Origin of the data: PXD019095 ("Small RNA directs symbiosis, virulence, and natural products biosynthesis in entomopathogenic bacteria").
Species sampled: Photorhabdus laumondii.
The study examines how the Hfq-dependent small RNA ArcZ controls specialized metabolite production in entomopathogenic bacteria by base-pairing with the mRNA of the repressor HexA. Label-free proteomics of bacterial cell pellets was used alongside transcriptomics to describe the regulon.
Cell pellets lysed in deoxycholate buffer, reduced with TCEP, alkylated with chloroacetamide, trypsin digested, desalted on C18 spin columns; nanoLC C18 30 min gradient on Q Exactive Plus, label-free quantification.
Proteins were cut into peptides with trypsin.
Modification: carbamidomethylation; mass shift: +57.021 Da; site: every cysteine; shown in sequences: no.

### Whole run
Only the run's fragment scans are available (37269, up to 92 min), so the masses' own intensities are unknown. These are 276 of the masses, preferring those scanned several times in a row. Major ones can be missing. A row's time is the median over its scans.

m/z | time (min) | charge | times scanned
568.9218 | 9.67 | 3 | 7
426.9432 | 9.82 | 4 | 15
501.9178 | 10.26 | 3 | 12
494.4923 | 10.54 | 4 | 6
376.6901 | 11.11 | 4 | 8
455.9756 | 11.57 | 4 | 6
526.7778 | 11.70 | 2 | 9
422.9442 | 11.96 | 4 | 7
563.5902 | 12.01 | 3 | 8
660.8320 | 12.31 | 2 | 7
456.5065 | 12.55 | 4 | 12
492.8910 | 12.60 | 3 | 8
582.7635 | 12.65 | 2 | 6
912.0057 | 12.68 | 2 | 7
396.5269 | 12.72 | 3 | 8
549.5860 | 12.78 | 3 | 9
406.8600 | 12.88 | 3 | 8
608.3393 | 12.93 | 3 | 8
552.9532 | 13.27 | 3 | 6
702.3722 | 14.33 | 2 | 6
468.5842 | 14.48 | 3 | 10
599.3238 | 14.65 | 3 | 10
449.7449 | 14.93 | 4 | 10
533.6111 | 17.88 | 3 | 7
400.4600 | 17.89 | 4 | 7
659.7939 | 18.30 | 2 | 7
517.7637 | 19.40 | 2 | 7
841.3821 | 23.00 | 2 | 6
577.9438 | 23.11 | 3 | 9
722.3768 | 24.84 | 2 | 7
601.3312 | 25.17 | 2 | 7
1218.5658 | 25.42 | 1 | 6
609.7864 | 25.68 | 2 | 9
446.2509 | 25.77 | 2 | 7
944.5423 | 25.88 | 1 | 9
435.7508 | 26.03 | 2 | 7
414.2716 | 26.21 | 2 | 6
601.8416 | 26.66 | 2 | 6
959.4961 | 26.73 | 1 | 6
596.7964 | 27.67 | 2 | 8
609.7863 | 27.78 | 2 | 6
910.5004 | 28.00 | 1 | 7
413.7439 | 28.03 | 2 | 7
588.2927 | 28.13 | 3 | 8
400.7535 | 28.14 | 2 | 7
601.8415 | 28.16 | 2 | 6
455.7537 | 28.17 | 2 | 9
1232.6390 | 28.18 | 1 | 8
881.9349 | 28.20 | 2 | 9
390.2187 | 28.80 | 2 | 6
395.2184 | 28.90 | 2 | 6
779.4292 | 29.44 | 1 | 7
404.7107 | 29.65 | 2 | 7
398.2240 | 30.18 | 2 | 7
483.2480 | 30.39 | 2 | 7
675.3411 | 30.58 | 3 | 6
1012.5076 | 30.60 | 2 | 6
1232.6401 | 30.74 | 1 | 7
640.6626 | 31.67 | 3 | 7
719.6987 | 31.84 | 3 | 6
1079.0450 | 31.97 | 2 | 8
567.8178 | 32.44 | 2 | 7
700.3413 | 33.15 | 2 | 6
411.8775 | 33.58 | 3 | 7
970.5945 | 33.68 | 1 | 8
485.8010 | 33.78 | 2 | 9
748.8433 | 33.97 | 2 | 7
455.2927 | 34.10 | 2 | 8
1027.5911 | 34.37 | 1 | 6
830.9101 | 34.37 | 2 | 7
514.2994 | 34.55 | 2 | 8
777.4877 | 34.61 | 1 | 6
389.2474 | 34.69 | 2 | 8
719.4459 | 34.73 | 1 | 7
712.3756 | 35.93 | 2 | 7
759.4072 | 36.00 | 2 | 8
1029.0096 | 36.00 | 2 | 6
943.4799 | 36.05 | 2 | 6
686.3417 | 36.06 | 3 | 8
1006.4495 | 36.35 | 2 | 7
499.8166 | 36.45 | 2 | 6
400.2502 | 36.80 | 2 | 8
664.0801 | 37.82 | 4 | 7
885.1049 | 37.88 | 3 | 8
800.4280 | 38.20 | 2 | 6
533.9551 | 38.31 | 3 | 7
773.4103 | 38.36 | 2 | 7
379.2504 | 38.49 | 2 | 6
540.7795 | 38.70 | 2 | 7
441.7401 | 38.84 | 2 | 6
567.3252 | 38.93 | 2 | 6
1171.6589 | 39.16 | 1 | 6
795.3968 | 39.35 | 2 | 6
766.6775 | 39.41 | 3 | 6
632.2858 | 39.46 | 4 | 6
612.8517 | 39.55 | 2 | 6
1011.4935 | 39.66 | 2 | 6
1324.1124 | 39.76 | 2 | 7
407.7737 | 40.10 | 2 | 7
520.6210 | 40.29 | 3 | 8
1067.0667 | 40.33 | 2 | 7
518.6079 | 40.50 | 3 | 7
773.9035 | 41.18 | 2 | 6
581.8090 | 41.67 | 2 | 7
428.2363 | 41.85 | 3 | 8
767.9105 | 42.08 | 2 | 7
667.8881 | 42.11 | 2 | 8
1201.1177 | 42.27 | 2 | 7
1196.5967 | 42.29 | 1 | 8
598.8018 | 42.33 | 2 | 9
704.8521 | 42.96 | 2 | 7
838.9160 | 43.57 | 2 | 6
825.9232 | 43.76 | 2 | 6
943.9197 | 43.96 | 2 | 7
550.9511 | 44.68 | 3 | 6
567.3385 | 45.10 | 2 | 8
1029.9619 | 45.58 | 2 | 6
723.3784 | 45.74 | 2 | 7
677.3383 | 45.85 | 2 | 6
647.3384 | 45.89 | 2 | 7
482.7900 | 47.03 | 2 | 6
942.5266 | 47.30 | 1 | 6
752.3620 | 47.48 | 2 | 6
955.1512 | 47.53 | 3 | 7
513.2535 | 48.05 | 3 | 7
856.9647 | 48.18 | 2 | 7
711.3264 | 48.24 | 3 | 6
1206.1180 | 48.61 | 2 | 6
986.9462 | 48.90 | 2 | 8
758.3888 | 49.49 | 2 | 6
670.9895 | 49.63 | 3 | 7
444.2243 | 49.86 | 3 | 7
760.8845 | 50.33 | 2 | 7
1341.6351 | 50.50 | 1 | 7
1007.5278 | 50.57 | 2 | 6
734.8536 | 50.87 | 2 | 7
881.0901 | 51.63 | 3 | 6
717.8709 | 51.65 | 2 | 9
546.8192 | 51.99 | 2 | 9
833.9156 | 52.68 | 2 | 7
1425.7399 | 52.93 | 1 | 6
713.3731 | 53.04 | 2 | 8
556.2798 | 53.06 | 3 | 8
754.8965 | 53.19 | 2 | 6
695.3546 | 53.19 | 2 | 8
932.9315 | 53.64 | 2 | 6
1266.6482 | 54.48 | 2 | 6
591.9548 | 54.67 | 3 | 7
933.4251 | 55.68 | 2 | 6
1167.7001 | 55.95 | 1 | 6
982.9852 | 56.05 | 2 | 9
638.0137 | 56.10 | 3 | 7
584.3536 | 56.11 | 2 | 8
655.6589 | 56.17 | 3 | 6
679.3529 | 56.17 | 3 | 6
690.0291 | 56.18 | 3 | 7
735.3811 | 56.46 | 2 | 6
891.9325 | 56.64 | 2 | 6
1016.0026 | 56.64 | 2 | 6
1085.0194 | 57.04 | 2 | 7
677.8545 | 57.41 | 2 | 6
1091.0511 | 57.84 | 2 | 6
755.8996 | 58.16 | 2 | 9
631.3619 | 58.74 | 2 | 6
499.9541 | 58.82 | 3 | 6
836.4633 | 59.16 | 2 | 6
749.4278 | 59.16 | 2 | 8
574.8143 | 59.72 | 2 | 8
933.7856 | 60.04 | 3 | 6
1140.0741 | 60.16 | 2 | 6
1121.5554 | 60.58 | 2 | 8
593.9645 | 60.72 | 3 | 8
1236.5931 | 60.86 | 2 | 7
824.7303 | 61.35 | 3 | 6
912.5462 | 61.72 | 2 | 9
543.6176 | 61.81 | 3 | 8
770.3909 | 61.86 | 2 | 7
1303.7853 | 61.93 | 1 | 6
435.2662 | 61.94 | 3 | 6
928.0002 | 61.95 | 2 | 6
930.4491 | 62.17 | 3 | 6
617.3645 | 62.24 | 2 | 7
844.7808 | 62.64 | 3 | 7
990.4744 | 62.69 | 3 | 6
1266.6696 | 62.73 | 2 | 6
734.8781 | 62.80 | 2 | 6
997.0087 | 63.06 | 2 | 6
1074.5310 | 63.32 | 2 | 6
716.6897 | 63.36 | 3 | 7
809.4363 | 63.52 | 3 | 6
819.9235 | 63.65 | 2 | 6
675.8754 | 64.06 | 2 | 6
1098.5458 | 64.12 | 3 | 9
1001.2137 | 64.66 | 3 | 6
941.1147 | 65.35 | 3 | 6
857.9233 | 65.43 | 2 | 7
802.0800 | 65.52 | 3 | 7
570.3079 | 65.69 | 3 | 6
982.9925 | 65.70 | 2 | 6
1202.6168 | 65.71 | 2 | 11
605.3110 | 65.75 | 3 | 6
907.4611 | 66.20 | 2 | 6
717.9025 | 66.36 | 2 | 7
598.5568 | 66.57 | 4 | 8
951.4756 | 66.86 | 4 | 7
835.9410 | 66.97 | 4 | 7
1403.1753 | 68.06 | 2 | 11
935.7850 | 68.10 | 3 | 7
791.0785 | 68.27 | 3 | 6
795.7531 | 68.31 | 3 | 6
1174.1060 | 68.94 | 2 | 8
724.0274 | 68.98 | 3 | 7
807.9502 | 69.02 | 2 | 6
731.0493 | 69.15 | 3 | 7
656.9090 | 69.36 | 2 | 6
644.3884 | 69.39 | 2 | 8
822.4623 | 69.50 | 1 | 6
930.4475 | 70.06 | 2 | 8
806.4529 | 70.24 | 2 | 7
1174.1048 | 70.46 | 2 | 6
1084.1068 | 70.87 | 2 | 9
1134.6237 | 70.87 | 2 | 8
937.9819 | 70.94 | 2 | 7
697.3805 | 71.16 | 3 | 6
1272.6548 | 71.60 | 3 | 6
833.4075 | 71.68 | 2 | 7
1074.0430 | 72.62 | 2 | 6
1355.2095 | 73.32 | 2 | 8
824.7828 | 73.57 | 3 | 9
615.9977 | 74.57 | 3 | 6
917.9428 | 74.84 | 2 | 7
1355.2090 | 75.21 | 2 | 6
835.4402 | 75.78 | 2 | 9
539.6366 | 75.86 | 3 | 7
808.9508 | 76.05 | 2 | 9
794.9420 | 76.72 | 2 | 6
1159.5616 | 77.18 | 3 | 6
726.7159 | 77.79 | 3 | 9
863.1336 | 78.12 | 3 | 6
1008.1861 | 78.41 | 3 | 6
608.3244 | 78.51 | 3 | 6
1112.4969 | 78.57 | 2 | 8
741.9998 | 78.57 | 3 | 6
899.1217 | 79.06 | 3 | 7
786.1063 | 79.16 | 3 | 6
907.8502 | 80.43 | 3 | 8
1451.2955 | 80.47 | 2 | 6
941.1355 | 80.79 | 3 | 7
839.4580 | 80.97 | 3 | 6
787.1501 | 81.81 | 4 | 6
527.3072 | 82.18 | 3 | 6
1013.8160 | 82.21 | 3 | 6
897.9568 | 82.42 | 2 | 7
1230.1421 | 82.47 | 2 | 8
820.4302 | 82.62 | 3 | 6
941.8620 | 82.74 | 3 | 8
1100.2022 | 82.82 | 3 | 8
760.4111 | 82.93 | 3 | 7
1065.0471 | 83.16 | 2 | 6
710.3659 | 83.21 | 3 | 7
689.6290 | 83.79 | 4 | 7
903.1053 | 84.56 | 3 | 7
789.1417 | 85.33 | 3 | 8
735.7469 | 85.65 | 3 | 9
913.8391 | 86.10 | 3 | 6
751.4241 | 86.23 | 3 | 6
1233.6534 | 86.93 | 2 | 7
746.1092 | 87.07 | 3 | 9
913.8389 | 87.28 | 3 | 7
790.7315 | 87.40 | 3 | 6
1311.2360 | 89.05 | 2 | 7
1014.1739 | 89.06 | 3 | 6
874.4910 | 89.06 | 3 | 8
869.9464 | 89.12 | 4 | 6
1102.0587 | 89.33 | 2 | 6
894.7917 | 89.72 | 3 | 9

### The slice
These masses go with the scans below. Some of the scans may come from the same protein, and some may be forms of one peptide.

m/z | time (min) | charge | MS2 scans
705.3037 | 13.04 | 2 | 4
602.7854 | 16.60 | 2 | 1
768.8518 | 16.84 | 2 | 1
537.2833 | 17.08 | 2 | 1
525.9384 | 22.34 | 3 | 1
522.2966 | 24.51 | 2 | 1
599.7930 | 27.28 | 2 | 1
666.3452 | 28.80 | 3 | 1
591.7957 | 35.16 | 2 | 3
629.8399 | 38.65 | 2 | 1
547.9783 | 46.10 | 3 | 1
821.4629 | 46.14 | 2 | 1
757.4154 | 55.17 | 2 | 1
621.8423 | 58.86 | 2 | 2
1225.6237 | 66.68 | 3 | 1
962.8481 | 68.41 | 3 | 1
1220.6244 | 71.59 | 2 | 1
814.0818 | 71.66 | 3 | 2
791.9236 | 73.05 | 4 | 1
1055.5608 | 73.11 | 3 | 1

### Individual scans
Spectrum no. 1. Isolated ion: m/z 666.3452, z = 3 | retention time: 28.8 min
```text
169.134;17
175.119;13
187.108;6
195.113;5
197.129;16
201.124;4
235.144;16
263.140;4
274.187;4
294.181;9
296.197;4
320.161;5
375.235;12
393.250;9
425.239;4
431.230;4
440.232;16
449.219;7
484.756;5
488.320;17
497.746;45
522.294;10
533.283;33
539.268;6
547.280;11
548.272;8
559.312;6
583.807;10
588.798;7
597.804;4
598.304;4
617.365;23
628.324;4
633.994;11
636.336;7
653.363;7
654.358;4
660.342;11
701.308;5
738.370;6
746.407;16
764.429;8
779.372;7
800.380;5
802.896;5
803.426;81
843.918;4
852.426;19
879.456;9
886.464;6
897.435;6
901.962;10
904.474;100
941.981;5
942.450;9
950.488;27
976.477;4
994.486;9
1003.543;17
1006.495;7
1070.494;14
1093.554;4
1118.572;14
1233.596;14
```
Best match: no peptide assigned

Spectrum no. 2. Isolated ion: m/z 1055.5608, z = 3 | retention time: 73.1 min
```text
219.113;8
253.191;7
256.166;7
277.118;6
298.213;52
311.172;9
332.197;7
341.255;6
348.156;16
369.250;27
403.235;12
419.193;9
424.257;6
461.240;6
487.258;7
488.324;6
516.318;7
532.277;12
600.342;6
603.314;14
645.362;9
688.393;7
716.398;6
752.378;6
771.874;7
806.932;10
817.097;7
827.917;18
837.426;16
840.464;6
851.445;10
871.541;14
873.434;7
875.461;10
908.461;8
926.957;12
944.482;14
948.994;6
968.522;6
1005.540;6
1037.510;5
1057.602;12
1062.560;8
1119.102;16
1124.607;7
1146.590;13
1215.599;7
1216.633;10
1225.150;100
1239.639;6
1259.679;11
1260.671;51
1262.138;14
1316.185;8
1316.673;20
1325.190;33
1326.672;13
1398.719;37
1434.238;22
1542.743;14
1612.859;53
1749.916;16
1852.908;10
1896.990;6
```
Best match: ALLAFEAPDLNLFHPTELDADKAIELAAR
Confidence in the match: 90%
Protein: Metalloprotease PmbA (pmbA, A0A6L9JWN0)
Ions assigned:
871.541 y8
1057.602 y10
1612.859 y15
806.932 y15(2+)
1749.916 y16
875.461 y16(2+)
1896.990 y17
948.994 y17(2+)
1005.540 y18(2+)
1062.560 y19(2+)
1119.102 y20(2+)
1225.150 y22(2+)
1260.671 y23(2+)
1325.190 y24(2+)
1398.719 y25(2+)
1434.238 y26(2+)
298.213 b3
369.250 b4
516.318 b5
645.362 b6
716.398 b7
1216.633 y22-NH3(2+)
1316.185 y24-H2O(2+)
1316.673 y24-NH3(2+)
341.255 a4
488.324 a5
219.113 internal AF
256.166 internal LAA
277.118 internal FE
332.197 internal LAF
348.156 internal AFE
419.193 internal AFEA
461.240 internal LAFE

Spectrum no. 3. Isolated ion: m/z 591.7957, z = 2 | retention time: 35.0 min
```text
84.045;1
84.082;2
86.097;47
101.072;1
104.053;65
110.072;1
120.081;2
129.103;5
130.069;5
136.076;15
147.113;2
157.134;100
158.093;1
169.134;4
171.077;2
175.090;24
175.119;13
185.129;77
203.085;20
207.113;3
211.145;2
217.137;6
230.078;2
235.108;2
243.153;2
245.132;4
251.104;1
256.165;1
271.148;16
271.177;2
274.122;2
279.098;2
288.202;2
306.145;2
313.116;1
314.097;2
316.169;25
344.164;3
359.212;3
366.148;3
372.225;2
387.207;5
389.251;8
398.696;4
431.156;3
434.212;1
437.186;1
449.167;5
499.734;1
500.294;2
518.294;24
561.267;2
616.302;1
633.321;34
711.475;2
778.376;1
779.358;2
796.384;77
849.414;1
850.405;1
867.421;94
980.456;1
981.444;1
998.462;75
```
Best match: ALMAYDETLR
Confidence in the match: 99%
Protein: Small ribosomal subunit protein uS9 (rpsI, Q7N079)
Ions assigned:
175.119 y1
288.202 y2
389.251 y3
518.294 y4
633.321 y5
796.384 y6
398.696 y6(2+)
867.421 y7
434.212 y7(2+)
998.462 y8
499.734 y8(2+)
185.129 b2
316.169 b3
387.207 b4
158.093 y1-NH3
271.177 y2-NH3
372.225 y3-NH3
778.376 y6-H2O
779.358 y6-NH3
849.414 y7-H2O
980.456 y8-H2O
981.444 y8-NH3
157.134 a2
359.212 a4
175.090 internal MA-CO
203.085 internal MA
207.113 internal AY-CO
217.137 internal LM-CO
235.108 internal AY
245.132 internal LM
251.104 internal YD-CO
279.098 internal YD
366.148 internal MAY
84.045 imm. E-H2O
86.097 imm. L/I
104.053 imm. M
136.076 imm. Y
850.405 y7-H2O M+1

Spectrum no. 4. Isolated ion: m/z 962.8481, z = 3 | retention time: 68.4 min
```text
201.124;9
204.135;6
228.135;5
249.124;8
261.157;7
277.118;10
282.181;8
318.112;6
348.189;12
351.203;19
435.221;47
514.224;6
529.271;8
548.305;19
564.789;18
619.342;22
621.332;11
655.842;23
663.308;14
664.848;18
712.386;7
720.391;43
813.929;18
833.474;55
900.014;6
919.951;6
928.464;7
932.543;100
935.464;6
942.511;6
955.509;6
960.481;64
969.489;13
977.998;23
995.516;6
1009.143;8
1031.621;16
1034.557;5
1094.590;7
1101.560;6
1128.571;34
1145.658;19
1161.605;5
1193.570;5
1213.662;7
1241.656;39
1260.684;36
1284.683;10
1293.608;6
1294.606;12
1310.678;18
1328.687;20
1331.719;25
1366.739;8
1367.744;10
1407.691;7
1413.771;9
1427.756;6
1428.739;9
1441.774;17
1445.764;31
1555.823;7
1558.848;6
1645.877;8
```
Best match: FETERPSLPALSLNADNVVITAISSNK
Confidence in the match: 99%
Protein: DnaA initiator-associating protein DiaA (diaA, Q7N089)
Ions assigned:
261.157 y2
348.189 y3
435.221 y4
548.305 y5
619.342 y6
720.391 y7
833.474 y8
932.543 y9
1031.621 y10
1145.658 y11
1260.684 y12
1331.719 y13
1445.764 y14
1558.848 y15
1645.877 y16
277.118 b2
663.308 b5
960.481 b8
529.271 b9(2+)
1128.571 b10
564.789 b10(2+)
1241.656 b11
621.332 b11(2+)
1328.687 b12
664.848 b12(2+)
1441.774 b13
1555.823 b14
813.929 b15(2+)
928.464 b17(2+)
977.998 b18(2+)
1427.756 y14-H2O
1428.739 y14-NH3
955.509 y19-NH3(2+)
1310.678 b12-H2O
655.842 b12-H2O(2+)
712.386 b13-H2O(2+)
919.951 b17-NH3(2+)
969.489 b18-NH3(2+)
1161.605 b22-NH3(2+)
249.124 a2
1213.662 a11
1413.771 a13
201.124 internal SL
228.135 internal LN
282.181 internal LPA

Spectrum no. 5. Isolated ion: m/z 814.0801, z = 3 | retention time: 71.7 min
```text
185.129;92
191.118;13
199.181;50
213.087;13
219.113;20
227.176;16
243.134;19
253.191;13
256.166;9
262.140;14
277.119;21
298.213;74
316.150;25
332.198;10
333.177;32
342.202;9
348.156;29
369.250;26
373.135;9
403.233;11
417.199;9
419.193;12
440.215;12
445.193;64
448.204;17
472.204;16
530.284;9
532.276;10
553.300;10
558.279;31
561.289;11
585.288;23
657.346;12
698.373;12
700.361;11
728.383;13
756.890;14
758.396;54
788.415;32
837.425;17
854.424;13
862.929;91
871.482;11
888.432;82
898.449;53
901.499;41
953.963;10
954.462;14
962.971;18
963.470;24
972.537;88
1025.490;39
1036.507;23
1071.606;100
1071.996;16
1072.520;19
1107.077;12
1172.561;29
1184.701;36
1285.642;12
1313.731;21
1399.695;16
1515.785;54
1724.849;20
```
Against scan 2, this peptide measures about 724.44 Da lighter. Shared peaks include that scan's b3 and b4. Moved by the same mass, divided by the ion's charge: scan 2's y15 to 888.432 (y8 here), y16 to 1025.490 (y9 here), y17 to 1172.561 (y10 here), y20(2+) to 756.890 (y13(2+) here), y22(2+) to 862.929 (y15(2+) here).
Best match: ALLAFEAPDLNLFHPTELDADK
Confidence in the match: 90%
Protein: Metalloprotease PmbA (pmbA, A0A6L9JWN0)
Ions assigned:
262.140 y2
333.177 y3
448.204 y4
561.289 y5
888.432 y8
1025.490 y9
1172.561 y10
1285.642 y11
1399.695 y12
756.890 y13(2+)
1724.849 y15
862.929 y15(2+)
898.449 y16(2+)
962.971 y17(2+)
1036.507 y18(2+)
185.129 b2
298.213 b3
369.250 b4
316.150 y3-NH3
854.424 y15-NH3(2+)
953.963 y17-H2O(2+)
954.462 y17-NH3(2+)
191.118 internal AF-CO
199.181 internal LL-CO
213.087 internal PD
219.113 internal AF
227.176 internal LL
243.134 internal EL
277.119 internal FE
332.198 internal LAF
348.156 internal AFE
419.193 internal AFEA
440.215 internal PDLN
553.300 internal PDLNL
700.361 internal PDLNLF
963.470 y17(2+) M+1

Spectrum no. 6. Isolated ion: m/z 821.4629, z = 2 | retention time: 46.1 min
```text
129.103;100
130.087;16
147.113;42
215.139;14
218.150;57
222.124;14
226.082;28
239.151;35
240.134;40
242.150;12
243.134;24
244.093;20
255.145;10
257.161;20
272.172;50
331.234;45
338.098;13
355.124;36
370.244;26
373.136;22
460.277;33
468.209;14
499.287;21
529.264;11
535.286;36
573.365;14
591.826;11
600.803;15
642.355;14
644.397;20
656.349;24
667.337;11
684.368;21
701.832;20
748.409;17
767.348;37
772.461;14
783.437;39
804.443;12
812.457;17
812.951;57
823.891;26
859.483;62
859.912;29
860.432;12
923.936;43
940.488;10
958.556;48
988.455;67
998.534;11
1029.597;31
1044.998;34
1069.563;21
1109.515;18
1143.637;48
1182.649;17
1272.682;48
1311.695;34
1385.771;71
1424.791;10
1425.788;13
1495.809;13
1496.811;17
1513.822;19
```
Best match: KQLENAVSQALELAK
Confidence in the match: 99%
Protein: Metalloprotease PmbA (pmbA, A0A6L9JWN0)
Ions assigned:
147.113 y1
218.150 y2
331.234 y3
460.277 y4
573.365 y5
644.397 y6
772.461 y7
859.483 y8
958.556 y9
1029.597 y10
1143.637 y11
1272.682 y12
1385.771 y13
1513.822 y14
257.161 b2
370.244 b3
499.287 b4
684.368 b6
783.437 b7
998.534 b9
1069.563 b10
535.286 b10(2+)
1182.649 b11
591.826 b11(2+)
1311.695 b12
656.349 b12(2+)
1495.809 b14
748.409 b14(2+)
129.103 y1-H2O
130.087 y1-NH3
239.151 b2-H2O
240.134 b2-NH3
667.337 b6-NH3
812.457 precursor-H2O(2+)
812.951 precursor-NH3(2+)
215.139 internal LE-CO
226.082 internal EN-H2O
242.150 internal QL
243.134 internal LE
244.093 internal EN
1496.811 b14 M+1

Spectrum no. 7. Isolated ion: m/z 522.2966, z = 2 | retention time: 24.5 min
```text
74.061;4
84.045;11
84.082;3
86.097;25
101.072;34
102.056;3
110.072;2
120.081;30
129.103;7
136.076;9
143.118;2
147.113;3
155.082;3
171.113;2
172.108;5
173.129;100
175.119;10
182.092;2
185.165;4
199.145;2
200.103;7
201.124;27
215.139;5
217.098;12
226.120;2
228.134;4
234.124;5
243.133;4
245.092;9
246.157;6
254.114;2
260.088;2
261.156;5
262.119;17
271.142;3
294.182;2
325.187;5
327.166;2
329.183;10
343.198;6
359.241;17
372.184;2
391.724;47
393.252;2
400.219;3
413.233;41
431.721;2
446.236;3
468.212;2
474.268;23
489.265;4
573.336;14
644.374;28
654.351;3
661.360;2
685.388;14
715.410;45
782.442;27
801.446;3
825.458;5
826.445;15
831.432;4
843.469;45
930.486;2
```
Best match: TVQAAVDIAR
Confidence in the match: 99%
Protein: Metalloprotease PmbA (pmbA, A0A6L9JWN0)
Ions assigned:
175.119 y1
246.157 y2
359.241 y3
474.268 y4
573.336 y5
644.374 y6
715.410 y7
843.469 y8
201.124 b2
329.183 b3
400.219 b4
825.458 y8-H2O
826.445 y8-NH3
413.233 y8-H2O(2+)
74.061 a1
173.129 a2
143.118 internal AV-CO
171.113 internal AV
172.108 internal QA-CO
200.103 internal QA
228.134 internal VQ
271.142 internal QAA
84.045 imm. Q-NH3
86.097 imm. L/I
101.072 imm. Q

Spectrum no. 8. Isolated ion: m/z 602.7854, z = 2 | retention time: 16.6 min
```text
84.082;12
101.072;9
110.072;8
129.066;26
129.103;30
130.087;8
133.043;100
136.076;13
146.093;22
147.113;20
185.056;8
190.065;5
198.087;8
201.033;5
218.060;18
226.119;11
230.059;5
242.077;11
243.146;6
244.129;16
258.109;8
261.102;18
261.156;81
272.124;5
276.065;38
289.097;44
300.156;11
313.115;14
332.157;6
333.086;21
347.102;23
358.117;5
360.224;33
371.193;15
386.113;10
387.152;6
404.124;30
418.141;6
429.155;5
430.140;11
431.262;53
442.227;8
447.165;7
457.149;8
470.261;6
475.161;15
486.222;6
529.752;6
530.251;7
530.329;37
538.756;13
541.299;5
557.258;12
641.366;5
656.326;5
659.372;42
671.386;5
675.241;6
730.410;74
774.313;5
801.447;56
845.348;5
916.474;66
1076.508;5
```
Best match: AGCDAAEVAVNK
Confidence in the match: 99%
Protein: Metalloprotease PmbA (pmbA, A0A6L9JWN0)
Ions assigned:
147.113 y1
261.156 y2
360.224 y3
431.262 y4
530.329 y5
659.372 y6
730.410 y7
801.447 y8
916.474 y9
1076.508 y10
538.756 y10(2+)
129.066 b2
289.097 b3
404.124 b4
475.161 b5
675.241 b7
774.313 b8
845.348 b9
129.103 y1-H2O
130.087 y1-NH3
243.146 y2-H2O
244.129 y2-NH3
641.366 y6-H2O
529.752 y10-H2O(2+)
386.113 b4-H2O
457.149 b5-H2O
101.072 a2
261.102 a3
447.165 a5
190.065 internal GC-CO
218.060 internal GC
258.109 internal DAA
272.124 internal AAE
276.065 internal CD
300.156 internal AEV
333.086 internal GCD
347.102 internal CDA
371.193 internal AAEV
387.152 internal DAAE
418.141 internal CDAA
84.082 imm. K-NH3
133.043 imm. C(cam)
530.251 y10-H2O(2+) M+1

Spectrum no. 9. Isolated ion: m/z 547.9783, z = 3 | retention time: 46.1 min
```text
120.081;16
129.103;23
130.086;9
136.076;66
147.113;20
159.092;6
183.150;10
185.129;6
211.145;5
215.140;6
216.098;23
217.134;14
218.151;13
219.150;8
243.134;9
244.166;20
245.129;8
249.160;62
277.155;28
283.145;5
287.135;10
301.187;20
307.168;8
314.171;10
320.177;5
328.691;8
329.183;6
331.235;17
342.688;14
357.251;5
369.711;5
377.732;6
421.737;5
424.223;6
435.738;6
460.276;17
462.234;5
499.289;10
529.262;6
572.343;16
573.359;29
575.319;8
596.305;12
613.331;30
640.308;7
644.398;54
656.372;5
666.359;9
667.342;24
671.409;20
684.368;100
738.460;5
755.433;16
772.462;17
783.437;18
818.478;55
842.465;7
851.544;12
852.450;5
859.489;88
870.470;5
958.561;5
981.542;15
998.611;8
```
The same neutral mass as scan 6, in a different charge state and at about the same time. The peaks in common include that scan's y2, y3, y4, y5, y6, y7, y8 and y9.
Best match: KQLENAVSQALELAK
Confidence in the match: 99%
Protein: Metalloprotease PmbA (pmbA, A0A6L9JWN0)
Ions assigned:
147.113 y1
218.151 y2
331.235 y3
460.276 y4
573.359 y5
644.398 y6
772.462 y7
859.489 y8
958.561 y9
499.289 b4
613.331 b5
307.168 b5(2+)
684.368 b6
342.688 b6(2+)
783.437 b7
870.470 b8
435.738 b8(2+)
129.103 y1-H2O
130.086 y1-NH3
755.433 y7-NH3
842.465 y8-NH3
421.737 y8-NH3(2+)
120.081 b2-H2O(2+)
596.305 b5-NH3
666.359 b6-H2O
667.342 b6-NH3
852.450 b8-H2O
656.372 a6
185.129 internal AL
215.140 internal LE-CO
216.098 internal SQ
243.134 internal LE
287.135 internal SQA
314.171 internal ALE

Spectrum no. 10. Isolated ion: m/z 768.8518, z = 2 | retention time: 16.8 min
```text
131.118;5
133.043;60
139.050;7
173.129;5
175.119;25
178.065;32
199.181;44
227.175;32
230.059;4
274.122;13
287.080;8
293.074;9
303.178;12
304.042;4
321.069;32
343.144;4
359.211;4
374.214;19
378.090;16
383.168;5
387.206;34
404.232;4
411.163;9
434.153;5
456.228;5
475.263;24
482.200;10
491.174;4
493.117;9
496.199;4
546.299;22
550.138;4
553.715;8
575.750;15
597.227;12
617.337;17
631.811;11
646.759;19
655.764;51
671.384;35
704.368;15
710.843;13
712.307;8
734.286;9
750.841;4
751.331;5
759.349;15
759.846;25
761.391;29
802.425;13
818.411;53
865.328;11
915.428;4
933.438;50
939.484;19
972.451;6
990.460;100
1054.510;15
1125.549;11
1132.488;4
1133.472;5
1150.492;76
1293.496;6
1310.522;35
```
Best match: ILCCGN[+0.9840]GGSAATAQR
Confidence in the match: 99%
Protein: DnaA initiator-associating protein DiaA (diaA, Q7N089)
Ions assigned:
175.119 y1
303.178 y2
374.214 y3
475.263 y4
546.299 y5
617.337 y6
704.368 y7
761.391 y8
818.411 y9
933.438 y10
990.460 y11
1150.492 y12
575.750 y12(2+)
1310.522 y13
655.764 y13(2+)
712.307 y14(2+)
227.175 b2
387.206 b3
915.428 y10-H2O
972.451 y11-H2O
1132.488 y12-H2O
1133.472 y12-NH3
1293.496 y13-NH3
646.759 y13-H2O(2+)
199.181 a2
359.211 a3
759.846 precursor-H2O(2+)
274.122 internal LC
293.074 internal CC-CO
321.069 internal CC
378.090 internal CCG
434.153 internal LCC
491.174 internal LCCG
493.117 internal CCGN[+0.9840]
133.043 imm. C(cam)

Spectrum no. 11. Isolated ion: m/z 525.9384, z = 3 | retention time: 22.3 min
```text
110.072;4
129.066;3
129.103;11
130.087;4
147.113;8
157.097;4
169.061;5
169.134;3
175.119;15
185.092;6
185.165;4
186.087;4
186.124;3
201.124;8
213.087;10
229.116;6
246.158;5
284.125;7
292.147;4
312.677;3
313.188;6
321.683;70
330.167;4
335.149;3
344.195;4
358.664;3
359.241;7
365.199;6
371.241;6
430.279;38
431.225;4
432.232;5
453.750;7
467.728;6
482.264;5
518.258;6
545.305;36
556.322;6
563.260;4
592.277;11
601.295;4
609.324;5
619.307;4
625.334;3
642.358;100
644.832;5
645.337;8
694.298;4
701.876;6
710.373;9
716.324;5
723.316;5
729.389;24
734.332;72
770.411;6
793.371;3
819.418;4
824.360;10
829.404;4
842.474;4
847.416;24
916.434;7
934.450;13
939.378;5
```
Best match: KGSASSTDLSPDAIAR
Confidence in the match: 99%
Protein: Metalloprotease PmbA (pmbA, A0A6L9JWN0)
Ions assigned:
175.119 y1
246.158 y2
359.241 y3
430.279 y4
545.305 y5
642.358 y6
321.683 y6(2+)
729.389 y7
365.199 y7(2+)
842.474 y8
186.124 b2
344.195 b4
431.225 b5
518.258 b6
619.307 b7
734.332 b8
847.416 b9
934.450 b10
467.728 b10(2+)
625.334 y6-NH3
312.677 y6-H2O(2+)
601.295 b7-H2O
716.324 b8-H2O
358.664 b8-H2O(2+)
829.404 b9-H2O
916.434 b10-H2O
819.418 a9
157.097 internal SP-CO
185.092 internal SP
201.124 internal LS
213.087 internal PD
284.125 internal PDA
Likely co-fragmented peptide: LDTMGDCIK (2+, m/z 526.74): y1 147.113, b2 229.116, b3 330.167, y5 592.277, y6 723.316, y7 824.360

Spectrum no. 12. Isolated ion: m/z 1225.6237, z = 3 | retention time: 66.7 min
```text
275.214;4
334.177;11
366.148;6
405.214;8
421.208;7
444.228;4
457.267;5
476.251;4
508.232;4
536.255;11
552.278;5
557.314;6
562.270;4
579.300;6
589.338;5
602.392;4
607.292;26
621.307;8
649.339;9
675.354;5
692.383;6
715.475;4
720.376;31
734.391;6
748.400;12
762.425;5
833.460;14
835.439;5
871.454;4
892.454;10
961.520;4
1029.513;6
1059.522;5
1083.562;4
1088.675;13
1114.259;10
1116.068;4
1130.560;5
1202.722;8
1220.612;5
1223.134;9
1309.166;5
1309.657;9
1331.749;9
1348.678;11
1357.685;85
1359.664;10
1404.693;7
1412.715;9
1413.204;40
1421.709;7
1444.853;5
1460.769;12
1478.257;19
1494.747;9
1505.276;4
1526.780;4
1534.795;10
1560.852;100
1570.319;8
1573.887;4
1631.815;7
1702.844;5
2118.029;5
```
Best match: unknown

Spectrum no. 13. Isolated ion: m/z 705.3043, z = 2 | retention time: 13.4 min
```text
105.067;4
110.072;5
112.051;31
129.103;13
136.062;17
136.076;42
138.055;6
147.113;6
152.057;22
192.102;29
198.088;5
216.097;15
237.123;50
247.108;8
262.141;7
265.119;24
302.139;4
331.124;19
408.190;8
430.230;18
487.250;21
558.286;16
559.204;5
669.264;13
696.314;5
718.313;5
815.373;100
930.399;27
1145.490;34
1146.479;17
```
Best match: YTSQDPCAGPADK
Confidence in the match: 99%
Protein: Metalloprotease PmbA (pmbA, A0A6L9JWN0)
Ions assigned:
147.113 y1
262.141 y2
430.230 y4
487.250 y5
558.286 y6
718.313 y7
815.373 y8
408.190 y8(2+)
930.399 y9
1145.490 y11
265.119 b2
129.103 y1-H2O
247.108 b2-H2O
237.123 a2
198.088 internal SQ-H2O
216.097 internal SQ
331.124 internal SQD
136.076 imm. Y
1146.479 y11 M+1

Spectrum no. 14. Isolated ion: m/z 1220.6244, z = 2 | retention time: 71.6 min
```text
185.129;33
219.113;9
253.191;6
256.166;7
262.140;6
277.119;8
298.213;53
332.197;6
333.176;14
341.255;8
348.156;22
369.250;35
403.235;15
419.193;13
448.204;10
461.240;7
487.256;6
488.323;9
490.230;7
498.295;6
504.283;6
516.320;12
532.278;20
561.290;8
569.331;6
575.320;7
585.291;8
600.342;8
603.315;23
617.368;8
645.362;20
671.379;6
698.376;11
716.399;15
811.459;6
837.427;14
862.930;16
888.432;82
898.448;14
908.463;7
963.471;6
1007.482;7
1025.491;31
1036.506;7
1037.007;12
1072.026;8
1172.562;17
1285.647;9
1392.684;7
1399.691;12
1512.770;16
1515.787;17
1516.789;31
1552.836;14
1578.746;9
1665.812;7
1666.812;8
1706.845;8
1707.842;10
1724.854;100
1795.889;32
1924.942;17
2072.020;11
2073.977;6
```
Same neutral mass as scan 5, at another charge and at about the same time. Recurring here: that scan's y9, y10, y11, y12, y15, y15(2+), y16(2+) and y18(2+).
Best match: ALLAFEAPDLNLFHPTELDADK
Confidence in the match: 99%
Protein: Metalloprotease PmbA (pmbA, A0A6L9JWN0)
Ions assigned:
262.140 y2
333.176 y3
448.204 y4
561.290 y5
888.432 y8
1025.491 y9
1172.562 y10
1285.647 y11
1399.691 y12
1512.770 y13
1724.854 y15
862.930 y15(2+)
1795.889 y16
898.448 y16(2+)
1924.942 y17
2072.020 y18
1036.506 y18(2+)
1072.026 y19(2+)
185.129 b2
298.213 b3
369.250 b4
516.320 b5
645.362 b6
716.399 b7
1007.482 y9-H2O
1706.845 y15-H2O
341.255 a4
488.323 a5
617.368 a6
219.113 internal AF
277.119 internal FE
332.197 internal LAF
348.156 internal AFE
419.193 internal AFEA
461.240 internal LAFE
1037.007 y18(2+) M+1
1707.842 y15-H2O M+1

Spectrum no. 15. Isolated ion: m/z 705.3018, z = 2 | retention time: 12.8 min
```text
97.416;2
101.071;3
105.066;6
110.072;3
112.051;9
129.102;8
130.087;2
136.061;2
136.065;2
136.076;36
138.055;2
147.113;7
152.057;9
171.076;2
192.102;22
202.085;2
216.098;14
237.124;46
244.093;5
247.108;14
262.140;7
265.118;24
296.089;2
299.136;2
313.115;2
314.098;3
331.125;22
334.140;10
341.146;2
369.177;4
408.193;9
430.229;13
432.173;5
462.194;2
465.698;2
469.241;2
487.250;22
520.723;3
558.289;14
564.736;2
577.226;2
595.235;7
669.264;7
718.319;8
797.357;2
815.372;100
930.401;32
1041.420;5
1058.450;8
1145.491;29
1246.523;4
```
The same precursor as scan 13. Recurring here: that scan's y4, y5, y6, y7, y8, y8(2+), y9 and y11.
Best match: YTSQDPCAGPADK
Confidence in the match: 99%
Protein: Metalloprotease PmbA (pmbA, A0A6L9JWN0)
Ions assigned:
147.113 y1
262.140 y2
430.229 y4
487.250 y5
558.289 y6
718.319 y7
815.372 y8
408.193 y8(2+)
930.401 y9
465.698 y9(2+)
1058.450 y10
1145.491 y11
265.118 b2
595.235 b5
129.102 y1-H2O
130.087 y1-NH3
469.241 y5-H2O
797.357 y8-H2O
520.723 y10-H2O(2+)
564.736 y11-NH3(2+)
247.108 b2-H2O
334.140 b3-H2O
462.194 b4-H2O
577.226 b5-H2O
237.124 a2
216.098 internal SQ
244.093 internal QD
313.115 internal SQD-H2O
331.125 internal SQD
341.146 internal QDP
432.173 internal TSQD
101.071 imm. Q
136.076 imm. Y

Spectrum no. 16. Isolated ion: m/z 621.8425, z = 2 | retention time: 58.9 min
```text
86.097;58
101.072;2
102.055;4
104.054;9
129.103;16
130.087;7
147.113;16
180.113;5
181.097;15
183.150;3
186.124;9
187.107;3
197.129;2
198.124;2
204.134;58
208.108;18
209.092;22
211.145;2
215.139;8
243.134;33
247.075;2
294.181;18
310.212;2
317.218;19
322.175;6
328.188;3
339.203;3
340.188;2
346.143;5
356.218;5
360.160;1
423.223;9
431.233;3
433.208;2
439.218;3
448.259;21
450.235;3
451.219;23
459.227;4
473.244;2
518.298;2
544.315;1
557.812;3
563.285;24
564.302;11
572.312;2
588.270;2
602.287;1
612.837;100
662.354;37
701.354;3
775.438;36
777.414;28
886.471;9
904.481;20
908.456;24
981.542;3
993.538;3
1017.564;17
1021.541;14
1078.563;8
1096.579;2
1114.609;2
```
Best match: QPLELVDMLGK
Confidence in the match: 99%
Protein: Small ribosomal subunit protein uS9 (rpsI, Q7N079)
Ions assigned:
147.113 y1
204.134 y2
317.218 y3
448.259 y4
563.285 y5
662.354 y6
775.438 y7
904.481 y8
1017.564 y9
1114.609 y10
557.812 y10(2+)
339.203 b3
1096.579 b10
129.103 y1-H2O
130.087 y1-NH3
186.124 y2-H2O
187.107 y2-NH3
431.233 y4-NH3
886.471 y8-H2O
208.108 b2-H2O
209.092 b2-NH3
322.175 b3-NH3
450.235 b4-H2O
451.219 b4-NH3
564.302 b5-NH3
777.414 b7-H2O
908.456 b8-H2O
1021.541 b9-H2O
1078.563 b10-H2O
101.072 a1
198.124 a2
612.837 precursor-H2O(2+)
183.150 internal PL-CO
211.145 internal PL
215.139 internal LE-CO
243.134 internal LE
247.075 internal DM
328.188 internal LVD
340.188 internal PLE
346.143 internal VDM
356.218 internal LEL
360.160 internal DML
459.227 internal LVDM
86.097 imm. L/I
102.055 imm. E
104.054 imm. M

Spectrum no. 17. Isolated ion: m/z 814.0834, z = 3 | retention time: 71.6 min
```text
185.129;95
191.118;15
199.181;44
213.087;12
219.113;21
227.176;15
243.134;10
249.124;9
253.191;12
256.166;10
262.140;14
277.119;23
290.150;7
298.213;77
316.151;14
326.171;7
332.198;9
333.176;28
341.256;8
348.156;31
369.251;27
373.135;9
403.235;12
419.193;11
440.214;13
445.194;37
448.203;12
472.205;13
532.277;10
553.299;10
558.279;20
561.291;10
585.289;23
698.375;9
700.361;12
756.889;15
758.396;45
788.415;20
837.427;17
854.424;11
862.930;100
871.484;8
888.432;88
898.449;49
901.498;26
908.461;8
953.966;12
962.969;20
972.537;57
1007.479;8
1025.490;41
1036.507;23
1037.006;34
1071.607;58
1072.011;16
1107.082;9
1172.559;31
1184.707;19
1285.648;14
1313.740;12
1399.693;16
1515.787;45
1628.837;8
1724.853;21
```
The same neutral mass as scan 14, in a different charge state and at about the same time. Recurring here: that scan's y9, y10, y11, y12, y15, y15(2+), y16(2+) and y18(2+).
Best match: ALLAFEAPDLNLFHPTELDADK
Confidence in the match: 99%
Protein: Metalloprotease PmbA (pmbA, A0A6L9JWN0)
Ions assigned:
262.140 y2
333.176 y3
448.203 y4
561.291 y5
888.432 y8
1025.490 y9
1172.559 y10
1285.648 y11
1399.693 y12
756.889 y13(2+)
1724.853 y15
862.930 y15(2+)
898.449 y16(2+)
962.969 y17(2+)
1036.507 y18(2+)
185.129 b2
298.213 b3
369.251 b4
316.151 y3-NH3
1007.479 y9-H2O
854.424 y15-NH3(2+)
953.966 y17-H2O(2+)
341.256 a4
191.118 internal AF-CO
199.181 internal LL-CO
213.087 internal PD
219.113 internal AF
227.176 internal LL
243.134 internal EL
249.124 internal FE-CO
277.119 internal FE
326.171 internal PDL
332.198 internal LAF
348.156 internal AFE
419.193 internal AFEA
440.214 internal PDLN
553.299 internal PDLNL
700.361 internal PDLNLF
1037.006 y18(2+) M+1

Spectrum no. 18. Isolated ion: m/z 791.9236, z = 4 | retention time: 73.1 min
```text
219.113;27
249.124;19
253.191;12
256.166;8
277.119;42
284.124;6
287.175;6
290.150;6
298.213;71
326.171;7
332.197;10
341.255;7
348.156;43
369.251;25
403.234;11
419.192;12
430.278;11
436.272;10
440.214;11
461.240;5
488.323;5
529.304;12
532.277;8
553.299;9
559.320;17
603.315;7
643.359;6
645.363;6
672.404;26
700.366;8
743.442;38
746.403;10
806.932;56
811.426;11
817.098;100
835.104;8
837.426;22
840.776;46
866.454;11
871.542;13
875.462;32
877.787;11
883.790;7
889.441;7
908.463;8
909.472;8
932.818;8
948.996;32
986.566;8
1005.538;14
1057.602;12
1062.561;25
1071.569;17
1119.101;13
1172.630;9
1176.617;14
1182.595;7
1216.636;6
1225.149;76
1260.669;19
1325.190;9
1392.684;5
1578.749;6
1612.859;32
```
The same neutral mass as scan 2, at another charge and at about the same time. Recurring here: that scan's y16(2+), y17(2+), y18(2+), y19(2+), y20(2+), y22(2+), y23(2+) and y24(2+).
Best match: ALLAFEAPDLNLFHPTELDADKAIELAAR
Confidence in the match: 99%
Protein: Metalloprotease PmbA (pmbA, A0A6L9JWN0)
Ions assigned:
430.278 y4
559.320 y5
672.404 y6
743.442 y7
871.542 y8
436.272 y8(2+)
986.566 y9
1057.602 y10
529.304 y10(2+)
1172.630 y11
643.359 y12(2+)
1612.859 y15
806.932 y15(2+)
875.462 y16(2+)
948.996 y17(2+)
1005.538 y18(2+)
1062.561 y19(2+)
1119.101 y20(2+)
746.403 y20(3+)
1176.617 y21(2+)
1225.149 y22(2+)
817.098 y22(3+)
1260.669 y23(2+)
840.776 y23(3+)
1325.190 y24(2+)
883.790 y24(3+)
932.818 y25(3+)
298.213 b3
369.251 b4
645.363 b6
866.454 y16-H2O(2+)
1216.636 y22-NH3(2+)
341.255 a4
219.113 internal AF
249.124 internal FE-CO
256.166 internal LAA
277.119 internal FE
284.124 internal APD
326.171 internal PDL
332.197 internal LAF
348.156 internal AFE
419.192 internal AFEA
440.214 internal PDLN
461.240 internal LAFE
553.299 internal PDLNL
700.366 internal PDLNLF

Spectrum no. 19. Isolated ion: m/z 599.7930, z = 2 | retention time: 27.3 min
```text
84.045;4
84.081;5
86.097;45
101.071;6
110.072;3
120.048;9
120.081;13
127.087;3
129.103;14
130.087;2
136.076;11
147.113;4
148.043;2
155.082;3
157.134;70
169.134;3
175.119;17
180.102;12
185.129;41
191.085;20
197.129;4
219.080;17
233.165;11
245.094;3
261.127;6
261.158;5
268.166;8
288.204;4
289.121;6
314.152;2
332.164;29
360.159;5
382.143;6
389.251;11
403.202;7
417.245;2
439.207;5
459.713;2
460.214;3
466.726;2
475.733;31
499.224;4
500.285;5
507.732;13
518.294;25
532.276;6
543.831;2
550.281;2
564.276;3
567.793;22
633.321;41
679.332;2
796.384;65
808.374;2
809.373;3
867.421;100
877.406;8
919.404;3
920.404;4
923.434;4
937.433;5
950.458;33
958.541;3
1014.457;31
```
Compared with scan 3, this peptide measures about 15.99 Da heavier. The peaks in common include scan 3's b2, y1, y2, y3, y4, y5, y6 and y7. Shifted by that mass, divided by the ion's charge: scan 3's b3 to 332.164, b4 to 403.202, y8 to 1014.457, y8(2+) to 507.732.
Best match: ALM[+15.9949]AYDETLR
Confidence in the match: 99%
Protein: Small ribosomal subunit protein uS9 (rpsI, Q7N079)
Ions assigned:
175.119 y1
288.204 y2
389.251 y3
518.294 y4
633.321 y5
796.384 y6
867.421 y7
1014.457 y8
507.732 y8(2+)
564.276 y9(2+)
185.129 b2
332.164 b3
403.202 b4
500.285 y4-H2O
950.458 y8-CH4SO
475.733 y8-CH4SO(2+)
499.224 y8-NH3(2+)
532.276 y9-CH4SO(2+)
268.166 b3-CH4SO
314.152 b3-H2O
157.134 a2
567.793 precursor-CH4SO(2+)
191.085 internal M[+15.9949]A-CO
219.080 internal M[+15.9949]A
261.127 internal LM[+15.9949]
382.143 internal M[+15.9949]AY
84.045 imm. E-H2O
86.097 imm. L/I
136.076 imm. Y

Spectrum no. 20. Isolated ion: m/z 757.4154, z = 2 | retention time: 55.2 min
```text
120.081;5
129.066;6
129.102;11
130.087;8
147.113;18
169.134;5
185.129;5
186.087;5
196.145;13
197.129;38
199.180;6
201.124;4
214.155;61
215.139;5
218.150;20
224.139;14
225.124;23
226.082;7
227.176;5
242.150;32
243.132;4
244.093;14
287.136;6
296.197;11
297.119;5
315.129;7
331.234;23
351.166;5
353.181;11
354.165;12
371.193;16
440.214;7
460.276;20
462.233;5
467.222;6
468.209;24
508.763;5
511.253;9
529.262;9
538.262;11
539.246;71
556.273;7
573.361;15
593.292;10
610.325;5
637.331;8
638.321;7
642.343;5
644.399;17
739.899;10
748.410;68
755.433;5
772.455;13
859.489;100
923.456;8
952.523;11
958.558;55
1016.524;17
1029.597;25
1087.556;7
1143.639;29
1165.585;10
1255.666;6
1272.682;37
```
Compared with scan 6, the neutral mass is about 128.10 Da lighter. The peaks in common include that scan's y5, y6, y7, y8, y9, y10, y11 and y12. Shifted by that mass: that scan's b3 to 242.150 (b2 here), b4 to 371.193 (b3 here), b6 to 556.273 (b5 here).
Best match: QLENAVSQALELAK
Confidence in the match: 99%
Protein: Metalloprotease PmbA (pmbA, A0A6L9JWN0)
Ions assigned:
147.113 y1
218.150 y2
331.234 y3
460.276 y4
573.361 y5
644.399 y6
772.455 y7
859.489 y8
958.558 y9
1029.597 y10
1143.639 y11
1272.682 y12
242.150 b2
371.193 b3
556.273 b5
129.102 y1-H2O
130.087 y1-NH3
201.124 y2-NH3
755.433 y7-NH3
224.139 b2-H2O
225.124 b2-NH3
353.181 b3-H2O
354.165 b3-NH3
467.222 b4-H2O
468.209 b4-NH3
538.262 b5-H2O
539.246 b5-NH3
637.331 b6-H2O
638.321 b6-NH3
923.456 b9-H2O
1165.585 b11-H2O
214.155 a2
748.410 precursor-H2O(2+)
185.129 internal AL
186.087 internal NA
215.139 internal LE-CO
226.082 internal EN-H2O
243.132 internal LE
244.093 internal EN
287.136 internal SQA
297.119 internal ENA-H2O
315.129 internal ENA

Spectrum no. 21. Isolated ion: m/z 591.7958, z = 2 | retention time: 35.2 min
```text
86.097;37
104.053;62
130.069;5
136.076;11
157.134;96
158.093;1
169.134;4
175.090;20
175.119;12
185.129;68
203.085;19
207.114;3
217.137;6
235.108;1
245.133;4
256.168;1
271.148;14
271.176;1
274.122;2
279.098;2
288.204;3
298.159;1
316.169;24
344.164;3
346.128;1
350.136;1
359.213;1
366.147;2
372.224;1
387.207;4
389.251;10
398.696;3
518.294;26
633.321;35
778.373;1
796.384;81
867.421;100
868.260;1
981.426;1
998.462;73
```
Same precursor as scan 3 and at about the same time. Shared peaks include scan 3's y2, y3, y4, y5, y6, y6(2+), y7 and y8.
Best match: ALMAYDETLR
Confidence in the match: 99%
Protein: Small ribosomal subunit protein uS9 (rpsI, Q7N079)
Ions assigned:
175.119 y1
288.204 y2
389.251 y3
518.294 y4
633.321 y5
796.384 y6
398.696 y6(2+)
867.421 y7
998.462 y8
185.129 b2
316.169 b3
387.207 b4
158.093 y1-NH3
271.176 y2-NH3
372.224 y3-NH3
778.373 y6-H2O
298.159 b3-H2O
157.134 a2
359.213 a4
175.090 internal MA-CO
203.085 internal MA
207.114 internal AY-CO
217.137 internal LM-CO
235.108 internal AY
245.133 internal LM
279.098 internal YD
346.128 internal DET
350.136 internal AYD
366.147 internal MAY
86.097 imm. L/I
104.053 imm. M
136.076 imm. Y

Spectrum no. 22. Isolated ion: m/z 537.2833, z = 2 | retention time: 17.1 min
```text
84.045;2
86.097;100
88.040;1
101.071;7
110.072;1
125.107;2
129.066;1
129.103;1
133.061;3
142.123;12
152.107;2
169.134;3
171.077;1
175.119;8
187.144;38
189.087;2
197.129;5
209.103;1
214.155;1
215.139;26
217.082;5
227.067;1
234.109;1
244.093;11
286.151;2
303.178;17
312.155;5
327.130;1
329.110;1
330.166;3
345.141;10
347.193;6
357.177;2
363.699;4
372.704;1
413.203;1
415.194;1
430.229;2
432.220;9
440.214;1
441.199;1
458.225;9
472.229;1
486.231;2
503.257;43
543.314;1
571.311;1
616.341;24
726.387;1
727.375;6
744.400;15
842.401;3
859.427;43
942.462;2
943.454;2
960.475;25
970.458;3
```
Best match: ITDQIAEQR
Confidence in the match: 99%
Protein: Metalloprotease PmbA (pmbA, A0A6L9JWN0)
Ions assigned:
175.119 y1
303.178 y2
432.220 y3
503.257 y4
616.341 y5
744.400 y6
372.704 y6(2+)
859.427 y7
960.475 y8
215.139 b2
330.166 b3
458.225 b4
571.311 b5
286.151 y2-NH3
415.194 y3-NH3
486.231 y4-NH3
726.387 y6-H2O
727.375 y6-NH3
363.699 y6-H2O(2+)
842.401 y7-NH3
942.462 y8-H2O
943.454 y8-NH3
472.229 y8-NH3(2+)
197.129 b2-H2O
312.155 b3-H2O
440.214 b4-H2O
441.199 b4-NH3
187.144 a2
430.229 a4
543.314 a5
189.087 internal TD-CO
217.082 internal TD
244.093 internal DQ
327.130 internal TDQ-H2O
345.141 internal TDQ
357.177 internal DQI
84.045 imm. E-H2O
86.097 imm. L/I
88.040 imm. D
101.071 imm. Q

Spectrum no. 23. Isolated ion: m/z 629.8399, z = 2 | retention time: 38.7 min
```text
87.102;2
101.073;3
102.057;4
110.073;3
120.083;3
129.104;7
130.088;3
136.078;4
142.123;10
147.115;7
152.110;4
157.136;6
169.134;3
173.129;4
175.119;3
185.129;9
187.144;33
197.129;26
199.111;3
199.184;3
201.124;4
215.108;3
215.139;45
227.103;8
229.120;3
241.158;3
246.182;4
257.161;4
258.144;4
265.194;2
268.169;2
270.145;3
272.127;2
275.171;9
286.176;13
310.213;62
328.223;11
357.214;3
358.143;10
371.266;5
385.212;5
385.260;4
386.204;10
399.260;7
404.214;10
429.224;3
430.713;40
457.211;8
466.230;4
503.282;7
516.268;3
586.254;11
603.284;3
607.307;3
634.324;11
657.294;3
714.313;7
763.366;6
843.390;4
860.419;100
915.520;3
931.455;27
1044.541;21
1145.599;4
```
Best match: LTLAPEMVEQK
Confidence in the match: 99%
Protein: N-acetylglucosamine-6-phosphate deacetylase (nagA, A0A6L9JP39)
Ions assigned:
147.115 y1
275.171 y2
404.214 y3
503.282 y4
634.324 y5
763.366 y6
860.419 y7
430.713 y7(2+)
931.455 y8
466.230 y8(2+)
1044.541 y9
215.139 b2
328.223 b3
399.260 b4
129.104 y1-H2O
130.088 y1-NH3
257.161 y2-H2O
258.144 y2-NH3
386.204 y3-H2O
843.390 y7-NH3
197.129 b2-H2O
310.213 b3-H2O
187.144 a2
371.266 a4
157.136 internal LA-CO
185.129 internal LA
199.111 internal PE-CO
201.124 internal VE-CO
227.103 internal PE
229.120 internal VE
268.169 internal TLA-H2O
286.176 internal TLA
358.143 internal PEM
457.211 internal PEMV
586.254 internal PEMVE
714.313 internal PEMVEQ
101.073 imm. Q
102.057 imm. E

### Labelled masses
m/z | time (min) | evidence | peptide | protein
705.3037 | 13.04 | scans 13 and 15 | YTSQDPCAGPADK | pmbA
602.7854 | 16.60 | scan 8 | AGCDAAEVAVNK | pmbA
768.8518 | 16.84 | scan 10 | ILCCGN[+0.9840]GGSAATAQR | diaA
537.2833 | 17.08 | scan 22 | ITDQIAEQR | pmbA
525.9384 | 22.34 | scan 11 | KGSASSTDLSPDAIAR | pmbA
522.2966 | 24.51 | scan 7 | TVQAAVDIAR | pmbA
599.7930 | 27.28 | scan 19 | ALM[+15.9949]AYDETLR | rpsI
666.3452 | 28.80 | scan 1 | unassigned | -
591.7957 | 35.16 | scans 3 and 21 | ALMAYDETLR | rpsI
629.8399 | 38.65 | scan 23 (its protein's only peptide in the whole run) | LTLAPEMVEQK | nagA (rests on one peptide)
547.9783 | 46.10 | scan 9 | KQLENAVSQALELAK | pmbA
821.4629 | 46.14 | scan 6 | KQLENAVSQALELAK | pmbA
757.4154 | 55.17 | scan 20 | QLENAVSQALELAK | pmbA
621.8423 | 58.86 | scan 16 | QPLELVDMLGK | rpsI
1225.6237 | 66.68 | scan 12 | unassigned | -
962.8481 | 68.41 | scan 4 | FETERPSLPALSLNADNVVITAISSNK | diaA
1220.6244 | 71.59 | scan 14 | ALLAFEAPDLNLFHPTELDADK | pmbA
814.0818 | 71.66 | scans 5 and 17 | ALLAFEAPDLNLFHPTELDADK | pmbA
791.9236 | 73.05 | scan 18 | ALLAFEAPDLNLFHPTELDADKAIELAAR | pmbA
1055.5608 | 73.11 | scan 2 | ALLAFEAPDLNLFHPTELDADKAIELAAR | pmbA

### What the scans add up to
- Scans 2, 5, 6, 7, 8, 9, 11, 13, 14, 15, 17, 18, 20 and 22: 9 peptides of Metalloprotease PmbA (pmbA, A0A6L9JWN0). These scans cover residues 3-38 and 72-139 of its 446 residues.
- Scans 3, 16, 19 and 21: 2 peptides of Small ribosomal subunit protein uS9 (rpsI, Q7N079). These scans cover residues 50-60 and 86-95 of its 130 residues.
- Scans 4 and 10: 2 peptides of DnaA initiator-associating protein DiaA (diaA, Q7N089). These scans cover residues 44-58 and 67-93 of its 196 residues.